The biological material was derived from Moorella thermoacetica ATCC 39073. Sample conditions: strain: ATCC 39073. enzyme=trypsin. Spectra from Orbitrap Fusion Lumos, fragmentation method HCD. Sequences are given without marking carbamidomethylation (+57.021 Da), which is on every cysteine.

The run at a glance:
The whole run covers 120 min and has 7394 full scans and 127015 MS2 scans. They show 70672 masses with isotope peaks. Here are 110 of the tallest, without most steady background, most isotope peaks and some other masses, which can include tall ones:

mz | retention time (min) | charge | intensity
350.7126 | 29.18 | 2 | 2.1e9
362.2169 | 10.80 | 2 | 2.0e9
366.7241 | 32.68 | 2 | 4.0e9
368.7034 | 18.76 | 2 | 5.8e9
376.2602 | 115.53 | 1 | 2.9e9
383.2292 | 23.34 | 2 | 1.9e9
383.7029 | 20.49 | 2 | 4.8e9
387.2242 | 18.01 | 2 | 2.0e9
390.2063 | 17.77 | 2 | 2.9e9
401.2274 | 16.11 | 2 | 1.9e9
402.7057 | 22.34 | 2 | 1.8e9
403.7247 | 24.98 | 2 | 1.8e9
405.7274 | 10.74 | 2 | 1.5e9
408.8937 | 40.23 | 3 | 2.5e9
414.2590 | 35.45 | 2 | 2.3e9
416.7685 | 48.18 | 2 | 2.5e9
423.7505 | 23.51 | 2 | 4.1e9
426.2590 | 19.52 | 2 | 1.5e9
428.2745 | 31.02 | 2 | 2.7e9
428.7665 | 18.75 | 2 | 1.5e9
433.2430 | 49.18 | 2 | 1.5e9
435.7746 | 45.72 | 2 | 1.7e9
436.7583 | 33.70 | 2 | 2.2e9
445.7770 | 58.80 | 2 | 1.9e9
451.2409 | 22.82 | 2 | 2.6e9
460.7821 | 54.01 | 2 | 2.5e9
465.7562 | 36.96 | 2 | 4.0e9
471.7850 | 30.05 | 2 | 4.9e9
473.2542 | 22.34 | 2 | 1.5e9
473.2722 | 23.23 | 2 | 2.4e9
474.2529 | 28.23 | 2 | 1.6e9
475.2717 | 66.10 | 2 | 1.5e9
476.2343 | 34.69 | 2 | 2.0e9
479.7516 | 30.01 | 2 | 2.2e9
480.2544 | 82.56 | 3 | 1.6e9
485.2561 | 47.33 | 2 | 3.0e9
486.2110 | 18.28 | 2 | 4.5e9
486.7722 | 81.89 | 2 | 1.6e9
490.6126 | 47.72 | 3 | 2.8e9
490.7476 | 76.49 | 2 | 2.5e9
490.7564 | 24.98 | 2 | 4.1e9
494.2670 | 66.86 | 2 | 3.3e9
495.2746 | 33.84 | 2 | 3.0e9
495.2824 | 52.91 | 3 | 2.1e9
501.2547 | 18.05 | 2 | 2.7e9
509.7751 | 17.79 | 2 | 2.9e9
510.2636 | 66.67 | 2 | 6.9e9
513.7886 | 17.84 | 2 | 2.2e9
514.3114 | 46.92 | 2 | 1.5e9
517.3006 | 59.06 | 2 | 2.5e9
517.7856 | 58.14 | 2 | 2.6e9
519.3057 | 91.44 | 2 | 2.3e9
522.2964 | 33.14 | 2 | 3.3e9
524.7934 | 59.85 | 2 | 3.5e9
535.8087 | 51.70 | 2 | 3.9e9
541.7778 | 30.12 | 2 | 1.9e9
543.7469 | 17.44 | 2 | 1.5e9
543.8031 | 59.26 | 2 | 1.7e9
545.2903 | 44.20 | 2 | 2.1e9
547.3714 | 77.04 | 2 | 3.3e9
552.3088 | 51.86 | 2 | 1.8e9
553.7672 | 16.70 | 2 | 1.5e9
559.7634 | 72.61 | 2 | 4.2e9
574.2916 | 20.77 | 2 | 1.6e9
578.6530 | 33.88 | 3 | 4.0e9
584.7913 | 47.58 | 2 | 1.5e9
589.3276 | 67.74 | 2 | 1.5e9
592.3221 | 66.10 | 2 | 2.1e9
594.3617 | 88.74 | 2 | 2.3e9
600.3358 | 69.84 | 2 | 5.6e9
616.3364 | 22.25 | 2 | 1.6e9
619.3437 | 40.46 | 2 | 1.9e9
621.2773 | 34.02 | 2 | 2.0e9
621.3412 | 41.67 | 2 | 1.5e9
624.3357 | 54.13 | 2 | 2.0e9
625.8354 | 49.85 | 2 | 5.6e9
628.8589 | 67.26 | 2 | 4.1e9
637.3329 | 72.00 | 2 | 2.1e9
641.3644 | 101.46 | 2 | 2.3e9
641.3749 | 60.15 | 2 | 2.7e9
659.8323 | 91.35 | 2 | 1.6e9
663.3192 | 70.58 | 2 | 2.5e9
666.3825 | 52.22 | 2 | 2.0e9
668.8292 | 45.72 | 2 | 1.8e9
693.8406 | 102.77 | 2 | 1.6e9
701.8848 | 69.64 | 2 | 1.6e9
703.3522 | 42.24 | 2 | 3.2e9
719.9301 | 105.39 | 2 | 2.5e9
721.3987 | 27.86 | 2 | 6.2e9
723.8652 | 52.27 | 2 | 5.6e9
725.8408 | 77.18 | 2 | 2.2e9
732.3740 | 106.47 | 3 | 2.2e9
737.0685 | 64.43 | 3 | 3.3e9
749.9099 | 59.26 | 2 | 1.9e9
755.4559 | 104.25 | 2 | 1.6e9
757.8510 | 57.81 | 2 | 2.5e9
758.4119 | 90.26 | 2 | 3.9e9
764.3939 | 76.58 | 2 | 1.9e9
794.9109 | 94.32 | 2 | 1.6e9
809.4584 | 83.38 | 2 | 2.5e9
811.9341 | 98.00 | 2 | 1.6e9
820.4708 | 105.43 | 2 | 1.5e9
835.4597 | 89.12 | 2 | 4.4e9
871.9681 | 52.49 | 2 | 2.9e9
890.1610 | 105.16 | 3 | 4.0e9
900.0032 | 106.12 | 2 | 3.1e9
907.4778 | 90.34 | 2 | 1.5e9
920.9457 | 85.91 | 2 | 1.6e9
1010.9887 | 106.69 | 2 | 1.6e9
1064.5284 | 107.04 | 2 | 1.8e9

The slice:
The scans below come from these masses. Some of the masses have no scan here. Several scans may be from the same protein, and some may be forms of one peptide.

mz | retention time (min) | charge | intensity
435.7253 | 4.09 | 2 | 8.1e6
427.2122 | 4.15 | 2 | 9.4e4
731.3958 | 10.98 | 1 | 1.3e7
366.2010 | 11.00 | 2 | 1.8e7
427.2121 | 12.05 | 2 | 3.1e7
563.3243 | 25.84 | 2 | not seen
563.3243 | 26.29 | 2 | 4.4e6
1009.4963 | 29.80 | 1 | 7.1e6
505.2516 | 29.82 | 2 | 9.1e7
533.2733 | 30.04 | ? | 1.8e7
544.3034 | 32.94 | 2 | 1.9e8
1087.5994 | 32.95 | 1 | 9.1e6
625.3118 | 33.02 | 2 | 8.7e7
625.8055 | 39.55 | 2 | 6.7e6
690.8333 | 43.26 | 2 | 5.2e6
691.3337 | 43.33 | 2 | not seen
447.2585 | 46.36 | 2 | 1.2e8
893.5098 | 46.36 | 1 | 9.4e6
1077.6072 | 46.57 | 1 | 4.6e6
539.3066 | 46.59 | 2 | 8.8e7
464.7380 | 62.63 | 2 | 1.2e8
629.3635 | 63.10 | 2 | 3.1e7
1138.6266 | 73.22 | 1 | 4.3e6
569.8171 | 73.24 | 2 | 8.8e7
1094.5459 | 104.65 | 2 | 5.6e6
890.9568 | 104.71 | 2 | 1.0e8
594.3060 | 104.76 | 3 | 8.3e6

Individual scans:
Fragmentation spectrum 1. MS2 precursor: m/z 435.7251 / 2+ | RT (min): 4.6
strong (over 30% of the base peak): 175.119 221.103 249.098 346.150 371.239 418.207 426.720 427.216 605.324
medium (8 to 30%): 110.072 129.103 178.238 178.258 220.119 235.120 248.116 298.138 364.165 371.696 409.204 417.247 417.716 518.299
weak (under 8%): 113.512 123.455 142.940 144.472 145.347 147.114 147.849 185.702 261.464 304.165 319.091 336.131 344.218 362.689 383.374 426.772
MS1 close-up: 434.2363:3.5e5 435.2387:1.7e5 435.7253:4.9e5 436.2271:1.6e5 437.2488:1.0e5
Candidate: QHSTLER, probability 99%
Peak annotations: {"immonium H": 110.072, "y1": 175.119, "b2-H2O": 248.116, "b2-NH3": 249.098, "y2": 304.165, "b3-NH3": 336.131, "y6-H2O^2+": 362.689, "y6^2+": 371.696, "y3": 417.247, "p-H2O^2+": 426.720, "p-NH3^2+": 427.216, "y4": 518.299, "y5": 605.324}

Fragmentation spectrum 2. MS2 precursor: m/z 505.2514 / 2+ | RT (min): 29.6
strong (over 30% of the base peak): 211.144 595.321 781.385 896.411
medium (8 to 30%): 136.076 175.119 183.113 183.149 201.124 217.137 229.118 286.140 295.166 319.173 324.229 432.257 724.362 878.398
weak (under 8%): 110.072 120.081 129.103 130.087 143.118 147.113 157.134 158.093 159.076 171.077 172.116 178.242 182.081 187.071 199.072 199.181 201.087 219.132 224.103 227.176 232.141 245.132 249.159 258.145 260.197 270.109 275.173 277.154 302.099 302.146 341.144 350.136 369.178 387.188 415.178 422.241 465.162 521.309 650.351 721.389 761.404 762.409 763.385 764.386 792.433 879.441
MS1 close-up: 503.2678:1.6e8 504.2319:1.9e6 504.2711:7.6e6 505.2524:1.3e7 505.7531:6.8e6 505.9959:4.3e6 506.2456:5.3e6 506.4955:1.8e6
Candidate: IDGEYISGR, probability 99%
Peak annotations: {"immonium Y": 136.076, "y1-NH3": 158.093, "internal GE-CO": 159.076, "y1": 175.119, "internal GE": 187.071, "a2": 201.124, "b2": 229.118, "y2": 232.141, "internal YI-CO": 249.159, "a3": 258.145, "internal YI": 277.154, "b3": 286.140, "internal DGE": 302.099, "y3-NH3": 302.146, "y3": 319.173, "internal GEY": 350.136, "y4": 432.257, "internal DGEY": 465.162, "y5": 595.321, "y6": 724.362, "y7": 781.385, "y8-H2O": 878.398, "y8": 896.411}

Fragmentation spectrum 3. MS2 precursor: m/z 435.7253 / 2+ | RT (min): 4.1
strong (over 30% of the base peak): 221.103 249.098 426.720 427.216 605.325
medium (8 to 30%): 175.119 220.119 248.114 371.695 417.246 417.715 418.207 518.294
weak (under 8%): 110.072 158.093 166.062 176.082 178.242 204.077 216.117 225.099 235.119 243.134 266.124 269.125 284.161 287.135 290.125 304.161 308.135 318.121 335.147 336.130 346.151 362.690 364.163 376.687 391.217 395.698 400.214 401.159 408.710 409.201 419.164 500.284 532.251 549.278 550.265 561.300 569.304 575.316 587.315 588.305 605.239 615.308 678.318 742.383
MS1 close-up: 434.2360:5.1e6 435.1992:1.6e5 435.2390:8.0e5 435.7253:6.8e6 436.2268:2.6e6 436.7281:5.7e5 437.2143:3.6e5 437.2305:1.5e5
Same precursor as scan 1 and at about the same time. Recurring here: scan 1's y1, y2, y3, y4, y5 and y6^2+.
Candidate: QHSTLER, probability 99%
Peak annotations: {"immonium H": 110.072, "y1-NH3": 158.093, "y1": 175.119, "internal HS": 225.099, "internal LE": 243.134, "b2-H2O": 248.114, "b2-NH3": 249.098, "b2": 266.124, "y2-NH3": 287.135, "y2": 304.161, "b3-H2O": 335.147, "b3-NH3": 336.130, "y6-H2O^2+": 362.690, "y6^2+": 371.695, "y3": 417.246, "p-H2O^2+": 426.720, "p-NH3^2+": 427.216, "y4-H2O": 500.284, "y4": 518.294, "b5-H2O": 549.278, "b5-NH3": 550.265, "y5-H2O": 587.315, "y5": 605.325, "b6-H2O": 678.318, "y6": 742.383}

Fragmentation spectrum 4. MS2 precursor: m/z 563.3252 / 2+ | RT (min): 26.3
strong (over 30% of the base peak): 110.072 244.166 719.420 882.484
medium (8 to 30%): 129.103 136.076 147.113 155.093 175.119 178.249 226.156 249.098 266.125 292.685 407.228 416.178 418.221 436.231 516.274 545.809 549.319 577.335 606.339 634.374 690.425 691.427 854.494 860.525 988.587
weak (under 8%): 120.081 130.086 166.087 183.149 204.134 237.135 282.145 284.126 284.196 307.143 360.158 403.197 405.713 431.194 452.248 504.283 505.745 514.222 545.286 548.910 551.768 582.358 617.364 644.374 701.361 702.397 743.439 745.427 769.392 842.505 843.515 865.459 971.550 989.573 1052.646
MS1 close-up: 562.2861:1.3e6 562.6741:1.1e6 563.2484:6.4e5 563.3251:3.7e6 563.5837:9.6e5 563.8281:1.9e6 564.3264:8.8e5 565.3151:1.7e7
Candidate: HQK[+42.0106]IGLYPK, probability 90%
Peak annotations: {"immonium H": 110.072, "y1-H2O": 129.103, "y1-NH3": 130.086, "immonium Y": 136.076, "y1": 147.113, "y2-H2O": 226.156, "y2": 244.166, "b2-NH3": 249.098, "b2": 266.125, "internal K[+42.0106]I": 284.196, "y3": 407.228, "b3-H2O": 418.221, "b3": 436.231, "b4": 549.319, "y5": 577.335, "b5": 606.339, "y6": 690.425, "a6": 691.427, "b6-NH3": 702.397, "b6": 719.420, "a7": 854.494, "y7": 860.525, "b7-NH3": 865.459, "b7": 882.484, "y8-NH3": 971.550, "y8": 988.587}

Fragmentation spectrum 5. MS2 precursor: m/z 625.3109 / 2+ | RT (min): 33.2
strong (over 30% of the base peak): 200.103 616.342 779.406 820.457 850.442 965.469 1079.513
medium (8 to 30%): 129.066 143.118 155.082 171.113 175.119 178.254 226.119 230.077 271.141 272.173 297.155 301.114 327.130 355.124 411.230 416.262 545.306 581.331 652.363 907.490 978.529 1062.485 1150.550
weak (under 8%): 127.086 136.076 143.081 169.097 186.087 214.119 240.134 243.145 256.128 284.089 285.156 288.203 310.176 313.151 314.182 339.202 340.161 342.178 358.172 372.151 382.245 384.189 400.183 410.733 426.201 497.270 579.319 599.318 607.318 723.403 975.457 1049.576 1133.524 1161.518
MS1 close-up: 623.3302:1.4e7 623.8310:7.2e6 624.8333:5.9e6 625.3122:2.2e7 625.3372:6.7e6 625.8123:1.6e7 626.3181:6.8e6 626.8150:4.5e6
Candidate: VANDAYAEQLR, probability 99%
Peak annotations: {"immonium Y": 136.076, "a2": 143.118, "b2": 171.113, "y1": 175.119, "internal AN": 186.087, "internal ND": 230.077, "b3": 285.156, "y2": 288.203, "internal AND": 301.114, "internal ANDA": 372.151, "b4": 400.183, "y3": 416.262, "y4": 545.306, "y5-NH3": 599.318, "y5": 616.342, "y6": 779.406, "y7": 850.442, "y8": 965.469, "y9-NH3": 1062.485, "y9": 1079.513, "y10-NH3": 1133.524, "y10": 1150.550}

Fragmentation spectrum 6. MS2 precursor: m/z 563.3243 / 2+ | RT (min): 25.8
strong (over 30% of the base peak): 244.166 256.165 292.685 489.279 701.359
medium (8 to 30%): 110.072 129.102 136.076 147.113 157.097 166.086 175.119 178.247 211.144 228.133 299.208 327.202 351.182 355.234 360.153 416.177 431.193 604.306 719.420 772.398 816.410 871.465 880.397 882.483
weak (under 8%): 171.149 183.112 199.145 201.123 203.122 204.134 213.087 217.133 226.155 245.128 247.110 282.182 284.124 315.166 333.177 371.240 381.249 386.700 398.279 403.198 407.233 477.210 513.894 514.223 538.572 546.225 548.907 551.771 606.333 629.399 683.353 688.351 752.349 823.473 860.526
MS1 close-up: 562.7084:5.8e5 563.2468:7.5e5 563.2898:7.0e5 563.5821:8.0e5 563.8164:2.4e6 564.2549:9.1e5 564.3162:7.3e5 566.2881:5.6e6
Candidate: HQK[+42.0106]IGLYPK, probability 40%
Peak annotations: {"immonium H": 110.072, "y1-H2O": 129.102, "immonium Y": 136.076, "y1": 147.113, "y2-H2O": 226.155, "y2": 244.166, "y3": 407.233, "b5": 606.333, "b6": 719.420, "y7": 860.526, "b7": 882.483}

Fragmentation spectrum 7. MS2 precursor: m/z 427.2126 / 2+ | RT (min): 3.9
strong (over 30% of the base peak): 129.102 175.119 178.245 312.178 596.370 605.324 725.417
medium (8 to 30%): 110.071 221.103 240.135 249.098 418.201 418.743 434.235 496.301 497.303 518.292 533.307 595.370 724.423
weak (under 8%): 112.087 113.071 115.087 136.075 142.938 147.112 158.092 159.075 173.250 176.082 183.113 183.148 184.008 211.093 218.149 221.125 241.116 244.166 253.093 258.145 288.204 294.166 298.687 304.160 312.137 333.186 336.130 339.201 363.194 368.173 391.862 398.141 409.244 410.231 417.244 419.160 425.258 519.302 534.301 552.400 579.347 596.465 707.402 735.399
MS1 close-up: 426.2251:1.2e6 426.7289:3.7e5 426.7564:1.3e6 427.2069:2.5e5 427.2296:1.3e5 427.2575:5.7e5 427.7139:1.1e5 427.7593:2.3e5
Relative to scan 1, the neutral mass is about 17.02 Da lighter. Shared peaks include scan 1's y1, y2, y3, y4 and y5.
Candidate: [-17.0265]-QHSTLER, probability 99%
Peak annotations: {"immonium H": 110.071, "immonium R-NH3": 112.087, "y1-NH3": 158.092, "y1": 175.119, "a2": 221.103, "b2": 249.098, "y2": 304.160, "b3": 336.130, "y3": 417.244, "p-H2O^2+": 418.201, "b4-H2O": 419.160, "y4": 518.292, "y5": 605.324}

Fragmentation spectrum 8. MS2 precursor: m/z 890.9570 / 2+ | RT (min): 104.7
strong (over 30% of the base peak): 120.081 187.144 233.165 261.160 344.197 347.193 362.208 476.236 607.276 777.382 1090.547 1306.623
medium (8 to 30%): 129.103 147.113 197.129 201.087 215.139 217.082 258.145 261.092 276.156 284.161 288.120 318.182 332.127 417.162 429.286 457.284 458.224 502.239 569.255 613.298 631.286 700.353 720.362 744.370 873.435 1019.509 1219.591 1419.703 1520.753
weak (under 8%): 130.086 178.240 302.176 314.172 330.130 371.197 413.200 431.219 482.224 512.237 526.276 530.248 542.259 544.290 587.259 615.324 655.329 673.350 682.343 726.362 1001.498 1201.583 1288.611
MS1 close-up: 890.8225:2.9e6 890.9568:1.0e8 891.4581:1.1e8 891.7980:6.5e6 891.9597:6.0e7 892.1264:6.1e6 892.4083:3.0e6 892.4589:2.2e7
Candidate: FLTLSEAELGLMEAEK, probability 99%
Peak annotations: {"immonium F": 120.081, "y1-H2O": 129.103, "y1-NH3": 130.086, "y1": 147.113, "internal LT-CO": 187.144, "internal LT-H2O": 197.129, "internal EA": 201.087, "internal LT": 215.139, "internal SE": 217.082, "a2": 233.165, "y2-H2O": 258.145, "internal ME": 261.092, "b2": 261.160, "y2": 276.156, "internal SEA": 288.120, "internal AEL": 314.172, "internal EAE": 330.130, "internal MEA": 332.127, "b3-H2O": 344.197, "y3": 347.193, "b3": 362.208, "internal SEAE": 417.162, "b4-H2O": 457.284, "y4-H2O": 458.224, "y4": 476.236, "y5": 607.276, "b6-H2O": 673.350, "y6": 720.362, "y7": 777.382, "b8-H2O": 873.435, "y9-H2O": 1001.498, "y9": 1019.509, "y10": 1090.547, "y11-H2O": 1201.583, "y11": 1219.591, "y12-H2O": 1288.611, "y12": 1306.623, "y13": 1419.703, "y14": 1520.753}

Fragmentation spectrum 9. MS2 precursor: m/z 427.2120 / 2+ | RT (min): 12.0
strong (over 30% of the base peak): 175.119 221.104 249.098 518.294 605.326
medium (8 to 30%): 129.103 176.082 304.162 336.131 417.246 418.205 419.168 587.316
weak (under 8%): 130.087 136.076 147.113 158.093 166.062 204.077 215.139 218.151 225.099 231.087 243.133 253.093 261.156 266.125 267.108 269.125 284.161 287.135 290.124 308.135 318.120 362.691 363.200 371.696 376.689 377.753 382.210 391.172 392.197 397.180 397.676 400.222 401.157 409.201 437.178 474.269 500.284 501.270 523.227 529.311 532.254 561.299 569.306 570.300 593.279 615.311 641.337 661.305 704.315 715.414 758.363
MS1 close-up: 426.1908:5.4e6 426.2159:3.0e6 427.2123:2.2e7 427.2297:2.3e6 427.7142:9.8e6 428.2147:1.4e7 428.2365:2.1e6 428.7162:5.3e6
The same precursor as scan 7, but 8 min later. Shared peaks include scan 7's b2, b3, y1, y2, y3, y4 and y5.
Candidate: [-17.0265]-QHSTLER, probability 99%
Peak annotations: {"y1-NH3": 158.093, "y1": 175.119, "internal TL": 215.139, "a2": 221.104, "internal HS": 225.099, "b2-H2O": 231.087, "internal LE": 243.133, "b2": 249.098, "y2-NH3": 287.135, "y2": 304.162, "a3": 308.135, "b3-H2O": 318.120, "b3": 336.131, "y6-H2O^2+": 362.691, "y6^2+": 371.696, "y3-NH3": 400.222, "y3": 417.246, "p-H2O^2+": 418.205, "b4-H2O": 419.168, "b4": 437.178, "y4-H2O": 500.284, "y4-NH3": 501.270, "y4": 518.294, "b5-H2O": 532.254, "y5-H2O": 587.316, "y5": 605.326}

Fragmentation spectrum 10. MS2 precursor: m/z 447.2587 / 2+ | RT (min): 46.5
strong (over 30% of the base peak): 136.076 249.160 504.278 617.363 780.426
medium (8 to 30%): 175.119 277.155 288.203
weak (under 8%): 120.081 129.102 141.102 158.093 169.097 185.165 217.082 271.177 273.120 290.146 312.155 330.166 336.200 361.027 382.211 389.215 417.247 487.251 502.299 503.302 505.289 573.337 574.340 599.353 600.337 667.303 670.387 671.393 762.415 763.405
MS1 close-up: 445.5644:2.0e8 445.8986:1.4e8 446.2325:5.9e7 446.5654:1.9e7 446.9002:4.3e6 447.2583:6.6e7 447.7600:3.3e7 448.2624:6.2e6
Candidate: IYLSEIR, probability 99%
Peak annotations: {"immonium Y": 136.076, "y1-NH3": 158.093, "y1": 175.119, "internal SE": 217.082, "a2": 249.160, "y2-NH3": 271.177, "b2": 277.155, "y2": 288.203, "internal LSE-H2O": 312.155, "internal LSE": 330.166, "y3": 417.247, "y4-NH3": 487.251, "y4": 504.278, "y5-H2O": 599.353, "y5-NH3": 600.337, "y5": 617.363, "y6-H2O": 762.415, "y6-NH3": 763.405, "y6": 780.426}

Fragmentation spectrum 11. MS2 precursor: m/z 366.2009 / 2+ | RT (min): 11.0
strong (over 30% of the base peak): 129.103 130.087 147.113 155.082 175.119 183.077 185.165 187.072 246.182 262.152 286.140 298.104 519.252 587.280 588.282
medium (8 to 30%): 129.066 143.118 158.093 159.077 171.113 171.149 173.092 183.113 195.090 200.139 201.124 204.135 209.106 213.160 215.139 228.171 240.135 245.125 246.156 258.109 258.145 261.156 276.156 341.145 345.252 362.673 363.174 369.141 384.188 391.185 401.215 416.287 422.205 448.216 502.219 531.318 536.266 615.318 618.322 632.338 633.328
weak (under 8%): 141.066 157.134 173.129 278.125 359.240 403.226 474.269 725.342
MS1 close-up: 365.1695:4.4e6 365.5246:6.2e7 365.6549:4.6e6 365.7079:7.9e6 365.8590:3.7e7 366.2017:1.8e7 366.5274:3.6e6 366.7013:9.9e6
Candidate: EADAVVK, probability 95%
Peak annotations: {"y1-H2O": 129.103, "y1-NH3": 130.087, "y1": 147.113, "a2": 173.092, "b2-H2O": 183.077, "y2-H2O": 228.171, "y2": 246.182, "internal ADA": 258.109, "internal DAV": 286.140, "b3-H2O": 298.104, "y3": 345.252, "b4-H2O": 369.141, "y4": 416.287, "y5": 531.318}

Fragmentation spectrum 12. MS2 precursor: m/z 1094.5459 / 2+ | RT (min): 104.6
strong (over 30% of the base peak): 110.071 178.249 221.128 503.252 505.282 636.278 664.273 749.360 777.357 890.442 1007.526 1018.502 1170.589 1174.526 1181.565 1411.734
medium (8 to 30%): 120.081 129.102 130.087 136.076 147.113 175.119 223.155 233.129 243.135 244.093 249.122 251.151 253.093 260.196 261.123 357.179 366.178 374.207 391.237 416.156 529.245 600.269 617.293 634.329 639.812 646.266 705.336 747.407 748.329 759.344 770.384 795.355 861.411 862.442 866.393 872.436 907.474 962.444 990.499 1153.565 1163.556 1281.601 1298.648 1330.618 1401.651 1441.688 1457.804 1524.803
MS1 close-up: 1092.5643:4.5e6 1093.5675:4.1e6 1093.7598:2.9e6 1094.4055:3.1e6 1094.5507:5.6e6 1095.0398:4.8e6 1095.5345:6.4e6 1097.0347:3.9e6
Candidate: TFYDHLLQYPYLENMIK, probability 99%
Peak annotations: {"immonium H": 110.071, "immonium F": 120.081, "y1-H2O": 129.102, "y1-NH3": 130.087, "immonium Y": 136.076, "y1": 147.113, "a2": 221.128, "internal HL-CO": 223.155, "internal YP-CO": 233.129, "internal LE": 243.135, "internal EN": 244.093, "b2": 249.122, "internal HL": 251.151, "internal DH": 253.093, "y2": 260.196, "internal YP": 261.123, "internal LEN": 357.179, "internal DHL": 366.178, "y3-NH3": 374.207, "y3": 391.237, "internal YDH": 416.156, "internal PYLE": 503.252, "y4": 505.282, "internal YDHL": 529.245, "y5-NH3": 617.293, "y5": 634.329, "a5": 636.278, "b10^2+": 639.812, "b5-H2O": 646.266, "b5": 664.273, "y6": 747.407, "internal PYLENM": 748.329, "a6": 749.360, "b6-H2O": 759.344, "b6": 777.357, "a7": 862.442, "b7-H2O": 872.436, "b7": 890.442, "y8-NH3": 990.499, "y8": 1007.526, "b8": 1018.502, "y9-NH3": 1153.565, "b9-H2O": 1163.556, "y9": 1170.589, "b9": 1181.565, "y10": 1298.648, "y11": 1411.734, "b11": 1441.688, "y12": 1524.803}

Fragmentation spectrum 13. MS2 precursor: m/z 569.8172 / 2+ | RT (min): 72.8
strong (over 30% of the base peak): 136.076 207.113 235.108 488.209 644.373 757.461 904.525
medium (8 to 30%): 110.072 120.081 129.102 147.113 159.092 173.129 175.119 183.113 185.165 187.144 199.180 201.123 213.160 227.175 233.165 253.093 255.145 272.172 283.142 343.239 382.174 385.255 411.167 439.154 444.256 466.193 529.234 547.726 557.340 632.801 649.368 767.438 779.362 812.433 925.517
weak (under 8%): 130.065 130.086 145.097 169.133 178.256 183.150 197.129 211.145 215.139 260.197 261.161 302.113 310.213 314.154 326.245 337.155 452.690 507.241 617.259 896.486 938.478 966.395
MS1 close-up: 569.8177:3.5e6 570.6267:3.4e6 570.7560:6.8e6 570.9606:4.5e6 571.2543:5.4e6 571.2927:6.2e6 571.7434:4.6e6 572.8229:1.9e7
Candidate: AYFISLTAPR, probability 99%
Peak annotations: {"immonium F": 120.081, "immonium Y": 136.076, "internal IS-CO": 173.129, "y1": 175.119, "internal IS-H2O": 183.113, "internal LT-CO": 187.144, "internal LT-H2O": 197.129, "internal IS": 201.123, "a2": 207.113, "internal LT": 215.139, "internal FI-CO": 233.165, "b2": 235.108, "y2-NH3": 255.145, "internal FI": 261.161, "y2": 272.172, "b3": 382.174, "y4": 444.256, "y5": 557.340, "y6": 644.373, "y7": 757.461, "y8": 904.525}
Apparently also in the isolation window: VILYPLTYR [z=2] - b2 213.160, b3 326.245, y5 649.368, y6 812.433, y7 925.517

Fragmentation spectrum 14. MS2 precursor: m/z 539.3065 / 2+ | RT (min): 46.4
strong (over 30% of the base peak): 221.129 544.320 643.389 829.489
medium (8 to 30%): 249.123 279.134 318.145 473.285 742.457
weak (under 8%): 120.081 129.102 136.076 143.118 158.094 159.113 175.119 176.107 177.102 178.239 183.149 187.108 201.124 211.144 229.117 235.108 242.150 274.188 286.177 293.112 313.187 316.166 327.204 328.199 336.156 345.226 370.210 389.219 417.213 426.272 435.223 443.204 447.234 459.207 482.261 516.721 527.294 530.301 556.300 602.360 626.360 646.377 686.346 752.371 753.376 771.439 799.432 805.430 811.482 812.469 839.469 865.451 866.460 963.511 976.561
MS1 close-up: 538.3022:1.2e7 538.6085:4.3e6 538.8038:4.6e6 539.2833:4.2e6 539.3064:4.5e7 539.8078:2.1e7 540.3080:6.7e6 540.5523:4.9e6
Candidate: TFSVVAQAVR, probability 99%
Peak annotations: {"immonium F": 120.081, "y1-NH3": 158.094, "internal SV-CO": 159.113, "y1": 175.119, "internal SV": 187.108, "a2": 221.129, "internal FS": 235.108, "b2": 249.123, "y2": 274.188, "internal SVV": 286.177, "b3-H2O": 318.145, "y3-NH3": 328.199, "b3": 336.156, "y3": 345.226, "internal VAQA": 370.210, "b4-H2O": 417.213, "b4": 435.223, "y4": 473.285, "y5-NH3": 527.294, "p-H2O^2+": 530.301, "y5": 544.320, "y6-NH3": 626.360, "y6": 643.389, "y7": 742.457, "y8-H2O": 811.482, "y8-NH3": 812.469, "y8": 829.489, "y9": 976.561}

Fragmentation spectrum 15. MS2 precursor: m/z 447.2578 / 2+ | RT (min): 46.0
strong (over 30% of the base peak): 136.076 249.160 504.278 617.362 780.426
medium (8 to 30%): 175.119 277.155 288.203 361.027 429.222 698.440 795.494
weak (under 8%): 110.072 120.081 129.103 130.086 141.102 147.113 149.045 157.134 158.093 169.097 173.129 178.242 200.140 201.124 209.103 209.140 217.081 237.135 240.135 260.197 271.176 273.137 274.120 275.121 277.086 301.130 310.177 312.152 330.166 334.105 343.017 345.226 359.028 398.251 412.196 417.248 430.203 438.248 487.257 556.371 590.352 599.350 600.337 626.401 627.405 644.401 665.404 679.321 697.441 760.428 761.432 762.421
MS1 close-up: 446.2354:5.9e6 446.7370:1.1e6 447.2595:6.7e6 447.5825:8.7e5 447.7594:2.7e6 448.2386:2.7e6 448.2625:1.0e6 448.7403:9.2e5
Same precursor as scan 10 and at about the same time. The peaks in common include scan 10's b2, y1, y2, y3, y4, y5 and y6.
Candidate: IYLSEIR, probability 99%
Peak annotations: {"immonium Y": 136.076, "y1-NH3": 158.093, "internal LS-CO": 173.129, "y1": 175.119, "internal LS": 201.124, "internal SE": 217.081, "a2": 249.160, "y2-NH3": 271.176, "b2": 277.155, "y2": 288.203, "internal LSE": 330.166, "y3": 417.248, "y4-NH3": 487.257, "y4": 504.278, "y5-H2O": 599.350, "y5-NH3": 600.337, "y5": 617.362, "y6-H2O": 762.421, "y6": 780.426}

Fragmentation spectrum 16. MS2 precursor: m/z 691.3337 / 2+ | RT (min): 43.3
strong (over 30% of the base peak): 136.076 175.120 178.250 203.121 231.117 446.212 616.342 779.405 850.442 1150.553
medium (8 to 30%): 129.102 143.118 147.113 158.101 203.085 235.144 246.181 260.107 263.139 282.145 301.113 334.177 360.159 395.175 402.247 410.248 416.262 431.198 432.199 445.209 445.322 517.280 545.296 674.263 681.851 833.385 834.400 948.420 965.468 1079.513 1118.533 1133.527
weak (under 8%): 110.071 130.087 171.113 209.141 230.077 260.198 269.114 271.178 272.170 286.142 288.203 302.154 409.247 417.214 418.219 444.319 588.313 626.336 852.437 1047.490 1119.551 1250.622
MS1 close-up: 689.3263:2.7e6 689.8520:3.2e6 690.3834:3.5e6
Candidate: MVANDAYAEQLR isolated at M+1, probability 99%
Peak annotations: {"immonium Y": 136.076, "internal VA-CO": 143.118, "internal VA": 171.113, "y1": 175.120, "a2": 203.121, "internal ND": 230.077, "b2": 231.117, "y2-NH3": 271.178, "y2": 288.203, "internal AND": 301.113, "b3": 302.154, "y3": 416.262, "y7-NH3^2+": 417.214, "y5": 616.342, "y6": 779.405, "y7": 850.442, "y8": 965.468, "y9": 1079.513, "y10-NH3": 1133.527, "y10": 1150.553}

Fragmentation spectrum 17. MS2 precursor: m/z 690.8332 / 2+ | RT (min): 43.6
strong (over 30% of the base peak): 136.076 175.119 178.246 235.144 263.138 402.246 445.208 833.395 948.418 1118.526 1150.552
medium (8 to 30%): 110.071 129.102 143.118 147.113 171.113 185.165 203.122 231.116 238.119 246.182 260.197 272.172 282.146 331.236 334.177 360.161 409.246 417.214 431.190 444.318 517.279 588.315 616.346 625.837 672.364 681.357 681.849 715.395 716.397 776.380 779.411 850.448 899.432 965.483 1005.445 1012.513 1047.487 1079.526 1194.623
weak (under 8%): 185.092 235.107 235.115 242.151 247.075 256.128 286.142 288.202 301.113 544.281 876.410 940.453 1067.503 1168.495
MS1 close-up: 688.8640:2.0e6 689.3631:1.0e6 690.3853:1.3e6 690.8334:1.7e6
Against scan 5, this peptide measures about 131.04 Da heavier. The peaks in common include scan 5's y1, y2, y5, y6, y7, y8, y9 and y10.
Candidate: MVANDAYAEQLR, probability 98%
Peak annotations: {"immonium Y": 136.076, "y1": 175.119, "a2": 203.122, "b2": 231.116, "y2": 288.202, "y7-NH3^2+": 417.214, "y5": 616.346, "y6": 779.411, "y7": 850.448, "y8": 965.483, "y9": 1079.526, "y10": 1150.552}
Apparently also in the isolation window: YVAVDGGMADNIR [z=2] - b3 334.177, y3 402.246, y4 517.279, y5 588.315, y7 776.380, y8 833.395, y11 1118.526

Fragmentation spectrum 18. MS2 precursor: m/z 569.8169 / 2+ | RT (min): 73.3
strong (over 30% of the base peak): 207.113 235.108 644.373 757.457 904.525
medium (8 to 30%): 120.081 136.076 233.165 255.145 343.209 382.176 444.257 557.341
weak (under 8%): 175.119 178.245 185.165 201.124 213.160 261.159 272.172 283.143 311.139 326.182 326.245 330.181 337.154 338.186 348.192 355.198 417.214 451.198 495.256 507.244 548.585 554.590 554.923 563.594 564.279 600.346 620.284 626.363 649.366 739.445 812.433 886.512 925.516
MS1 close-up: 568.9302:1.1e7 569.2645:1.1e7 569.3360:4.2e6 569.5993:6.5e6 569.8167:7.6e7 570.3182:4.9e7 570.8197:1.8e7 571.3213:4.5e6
The same precursor as scan 13 and at about the same time. The peaks in common include scan 13's b3, y1, y2, y4, y5, y6, y7 and y8.
Candidate: AYFISLTAPR, probability 99%
Peak annotations: {"immonium F": 120.081, "immonium Y": 136.076, "y1": 175.119, "internal IS": 201.124, "a2": 207.113, "internal FI-CO": 233.165, "b2": 235.108, "y2-NH3": 255.145, "internal FI": 261.159, "y2": 272.172, "internal YF-CO": 283.143, "internal YF": 311.139, "y3-NH3": 326.182, "internal FIS-H2O": 330.181, "y3": 343.209, "internal FIS": 348.192, "b3": 382.176, "y4": 444.257, "b4": 495.256, "y5": 557.341, "b5-H2O": 564.279, "y6-H2O": 626.363, "y6": 644.373, "y7-H2O": 739.445, "y7": 757.457, "y8-H2O": 886.512, "y8": 904.525}
Apparently also in the isolation window: VILYPLTYR [z=2] - b2 213.160, b3 326.245, y5 649.366, y6 812.433, y7 925.516

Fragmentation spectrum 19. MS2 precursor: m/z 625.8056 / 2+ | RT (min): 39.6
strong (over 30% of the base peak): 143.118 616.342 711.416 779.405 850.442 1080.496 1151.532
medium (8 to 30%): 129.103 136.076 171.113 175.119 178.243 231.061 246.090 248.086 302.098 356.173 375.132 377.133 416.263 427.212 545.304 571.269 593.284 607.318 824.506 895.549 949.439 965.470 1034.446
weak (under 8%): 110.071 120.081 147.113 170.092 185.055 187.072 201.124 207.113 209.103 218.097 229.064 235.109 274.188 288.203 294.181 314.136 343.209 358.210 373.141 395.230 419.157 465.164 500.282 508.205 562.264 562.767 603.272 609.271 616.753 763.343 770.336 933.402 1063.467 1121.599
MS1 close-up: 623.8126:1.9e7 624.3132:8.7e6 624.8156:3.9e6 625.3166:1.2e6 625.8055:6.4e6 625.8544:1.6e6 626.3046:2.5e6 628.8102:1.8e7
Compared with scan 5, the neutral mass is about 0.99 Da heavier. Recurring here: scan 5's y1, y2, y3, y4, y5, y6, y7 and y8. Shifted by that mass: that scan's y9 to 1080.496, y10 to 1151.532.
Candidate: VAN[+0.9840]DAYAEQLR, probability 99%
Peak annotations: {"immonium Y": 136.076, "a2": 143.118, "b2": 171.113, "y1": 175.119, "internal AN[+0.9840]": 187.072, "internal AY-CO": 207.113, "internal N[+0.9840]D": 231.061, "internal AY": 235.109, "y2": 288.203, "internal AN[+0.9840]D": 302.098, "y3": 416.263, "internal N[+0.9840]DAY": 465.164, "y4": 545.304, "y5": 616.342, "y6": 779.405, "y7": 850.442, "y8": 965.470, "y9-NH3": 1063.467, "y9": 1080.496, "y10": 1151.532}

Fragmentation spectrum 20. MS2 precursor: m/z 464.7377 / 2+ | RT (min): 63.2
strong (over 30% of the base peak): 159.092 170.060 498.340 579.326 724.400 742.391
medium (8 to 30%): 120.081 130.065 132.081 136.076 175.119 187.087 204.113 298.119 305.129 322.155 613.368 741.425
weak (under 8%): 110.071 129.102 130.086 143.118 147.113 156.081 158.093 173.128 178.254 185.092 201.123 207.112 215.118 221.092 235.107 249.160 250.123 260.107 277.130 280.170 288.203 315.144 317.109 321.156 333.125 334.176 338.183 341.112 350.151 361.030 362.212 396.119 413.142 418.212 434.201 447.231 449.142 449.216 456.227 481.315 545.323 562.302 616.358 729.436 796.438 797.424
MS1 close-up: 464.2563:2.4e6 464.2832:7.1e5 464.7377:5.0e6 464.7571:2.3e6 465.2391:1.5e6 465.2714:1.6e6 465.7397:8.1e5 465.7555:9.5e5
Candidate: WYLGAYR, probability 98%
Peak annotations: {"immonium Y": 136.076, "y1-NH3": 158.093, "immonium W": 159.092, "y1": 175.119, "y2-NH3": 321.156, "a2": 322.155, "internal YLG": 334.176, "y2": 338.183, "b2": 350.151, "y4-NH3": 449.216, "p-NH3^2+": 456.227, "y5-NH3": 562.302, "y5": 579.326, "y6": 742.391}

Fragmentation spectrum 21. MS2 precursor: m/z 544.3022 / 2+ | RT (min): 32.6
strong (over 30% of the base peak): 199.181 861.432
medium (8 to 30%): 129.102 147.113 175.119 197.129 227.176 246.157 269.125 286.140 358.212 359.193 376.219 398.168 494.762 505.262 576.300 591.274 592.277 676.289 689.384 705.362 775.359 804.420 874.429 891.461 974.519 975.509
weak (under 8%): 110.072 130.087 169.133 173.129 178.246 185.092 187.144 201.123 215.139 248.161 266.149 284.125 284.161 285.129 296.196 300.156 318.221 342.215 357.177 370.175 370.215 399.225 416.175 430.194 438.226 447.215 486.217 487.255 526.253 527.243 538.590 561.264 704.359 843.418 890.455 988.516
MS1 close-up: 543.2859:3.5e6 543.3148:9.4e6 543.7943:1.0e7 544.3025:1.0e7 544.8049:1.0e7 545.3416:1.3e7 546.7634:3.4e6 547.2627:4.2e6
Candidate: IIGDIAEQTK, probability 99%
Peak annotations: {"y1-H2O": 129.102, "y1-NH3": 130.087, "y1": 147.113, "a2": 199.181, "b2": 227.176, "y2": 248.161, "internal IGD": 286.140, "internal DIA": 300.156, "internal GDIA": 357.177, "y3-H2O": 358.212, "y3-NH3": 359.193, "y3": 376.219, "b4": 399.225, "internal AEQT": 430.194, "y4-H2O": 487.255, "y4": 505.262, "y5": 576.300, "y6": 689.384, "y8-H2O": 843.418, "y8": 861.432, "y9": 974.519}
Apparently also in the isolation window: LTVVDEADAR [z=2] - y1 175.119, b2 215.139, y2 246.157, y5 561.264, y6 676.289, y7 775.359, y8 874.429

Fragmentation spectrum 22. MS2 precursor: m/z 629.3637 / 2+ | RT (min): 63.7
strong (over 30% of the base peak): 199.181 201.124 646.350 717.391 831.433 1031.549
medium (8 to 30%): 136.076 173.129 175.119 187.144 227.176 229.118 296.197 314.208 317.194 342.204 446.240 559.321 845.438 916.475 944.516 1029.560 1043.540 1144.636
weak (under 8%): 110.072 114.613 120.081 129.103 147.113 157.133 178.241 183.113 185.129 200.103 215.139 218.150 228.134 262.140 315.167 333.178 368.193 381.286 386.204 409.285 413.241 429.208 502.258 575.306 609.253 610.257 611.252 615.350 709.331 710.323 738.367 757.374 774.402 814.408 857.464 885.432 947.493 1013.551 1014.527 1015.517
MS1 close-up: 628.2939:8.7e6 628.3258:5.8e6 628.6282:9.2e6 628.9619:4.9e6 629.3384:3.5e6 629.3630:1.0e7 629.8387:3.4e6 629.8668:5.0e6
Candidate: ILSLNASIEAAR, probability 99%
Peak annotations: {"internal LS-CO": 173.129, "y1": 175.119, "internal LS-H2O": 183.113, "a2": 199.181, "internal LS": 201.124, "b2": 227.176, "internal LN": 228.134, "b3-H2O": 296.197, "b3": 314.208, "y6-NH3^2+": 315.167, "y3": 317.194, "internal SLNA": 386.204, "b4-H2O": 409.285, "y4-NH3": 429.208, "y4": 446.240, "y5": 559.321, "y6": 646.350, "y7": 717.391, "y8-NH3": 814.408, "y8": 831.433, "y9": 944.516, "y10-NH3": 1014.527, "y10": 1031.549, "y11": 1144.636}
Apparently also in the isolation window: DILAAQAEIDAK [z=2] - y1 147.113, y2 218.150, b2 229.118, y3 333.178, b3 342.204, b4 413.241, y5 575.306, y7 774.402, y8 845.438, y9 916.475, y10 1029.560

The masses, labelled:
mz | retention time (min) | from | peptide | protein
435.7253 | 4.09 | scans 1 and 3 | QHSTLER | Methyl-accepting chemotaxis sensory transducer (Q2RKY7)
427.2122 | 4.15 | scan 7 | [-17.0265]-QHSTLER | Methyl-accepting chemotaxis sensory transducer (Q2RKY7)
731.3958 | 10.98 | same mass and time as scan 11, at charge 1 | EADAVVK | Methyl-accepting chemotaxis sensory transducer (Q2RKY7)
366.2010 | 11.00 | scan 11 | EADAVVK | Methyl-accepting chemotaxis sensory transducer (Q2RKY7)
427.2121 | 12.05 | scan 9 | [-17.0265]-QHSTLER | Methyl-accepting chemotaxis sensory transducer (Q2RKY7)
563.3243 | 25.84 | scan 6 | HQK[+42.0106]IGLYPK (only a guess) | Methyl-accepting chemotaxis sensory transducer (Q2RKY7), if the peptide is right
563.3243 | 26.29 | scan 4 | HQK[+42.0106]IGLYPK | Methyl-accepting chemotaxis sensory transducer (Q2RKY7)
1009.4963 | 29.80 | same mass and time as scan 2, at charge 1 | IDGEYISGR | Methyl-accepting chemotaxis sensory transducer (Q2RKY7)
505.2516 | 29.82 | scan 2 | IDGEYISGR | Methyl-accepting chemotaxis sensory transducer (Q2RKY7)
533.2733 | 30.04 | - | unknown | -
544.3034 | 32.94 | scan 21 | IIGDIAEQTK | Methyl-accepting chemotaxis sensory transducer (Q2RKY7)
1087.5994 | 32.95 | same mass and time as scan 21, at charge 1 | IIGDIAEQTK | Methyl-accepting chemotaxis sensory transducer (Q2RKY7)
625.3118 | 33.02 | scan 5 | VANDAYAEQLR | Methyl-accepting chemotaxis sensory transducer (Q2RKY7)
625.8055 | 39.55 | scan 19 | VAN[+0.9840]DAYAEQLR | Methyl-accepting chemotaxis sensory transducer (Q2RKY7)
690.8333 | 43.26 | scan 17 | MVANDAYAEQLR | Methyl-accepting chemotaxis sensory transducer (Q2RKY7)
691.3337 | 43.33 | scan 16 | MVANDAYAEQLR isolated at M+1 | Methyl-accepting chemotaxis sensory transducer (Q2RKY7)
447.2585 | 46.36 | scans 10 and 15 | IYLSEIR | Methyl-accepting chemotaxis sensory transducer (Q2RKY7)
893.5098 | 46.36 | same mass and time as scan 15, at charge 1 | IYLSEIR | Methyl-accepting chemotaxis sensory transducer (Q2RKY7)
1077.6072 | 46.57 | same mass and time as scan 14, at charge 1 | TFSVVAQAVR | Methyl-accepting chemotaxis sensory transducer (Q2RKY7)
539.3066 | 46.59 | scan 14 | TFSVVAQAVR | Methyl-accepting chemotaxis sensory transducer (Q2RKY7)
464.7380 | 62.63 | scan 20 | WYLGAYR | Methyl-accepting chemotaxis sensory transducer (Q2RKY7)
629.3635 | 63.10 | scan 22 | ILSLNASIEAAR | Methyl-accepting chemotaxis sensory transducer (Q2RKY7)
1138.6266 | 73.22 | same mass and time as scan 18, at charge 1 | AYFISLTAPR | Methyl-accepting chemotaxis sensory transducer (Q2RKY7)
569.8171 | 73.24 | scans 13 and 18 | AYFISLTAPR | Methyl-accepting chemotaxis sensory transducer (Q2RKY7)
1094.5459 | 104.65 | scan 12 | TFYDHLLQYPYLENMIK | Methyl-accepting chemotaxis sensory transducer (Q2RKY7)
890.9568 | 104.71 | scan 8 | FLTLSEAELGLMEAEK | Methyl-accepting chemotaxis sensory transducer (Q2RKY7)
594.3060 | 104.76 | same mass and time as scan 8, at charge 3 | FLTLSEAELGLMEAEK | Methyl-accepting chemotaxis sensory transducer (Q2RKY7)

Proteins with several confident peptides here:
- Scans 1, 2, 3, 4, 5, 7, 8, 9, 10, 11, 12, 13, 14, 15, 16, 17, 18, 19, 20, 21 and 22: 14 peptides of Methyl-accepting chemotaxis sensory transducer (Moth_0572, Q2RKY7). These scans cover residues 1-28, 34-64, 71-89, 96-118, 175-196 and 203-212 of its 245 residues. Scan 6 may belong here too.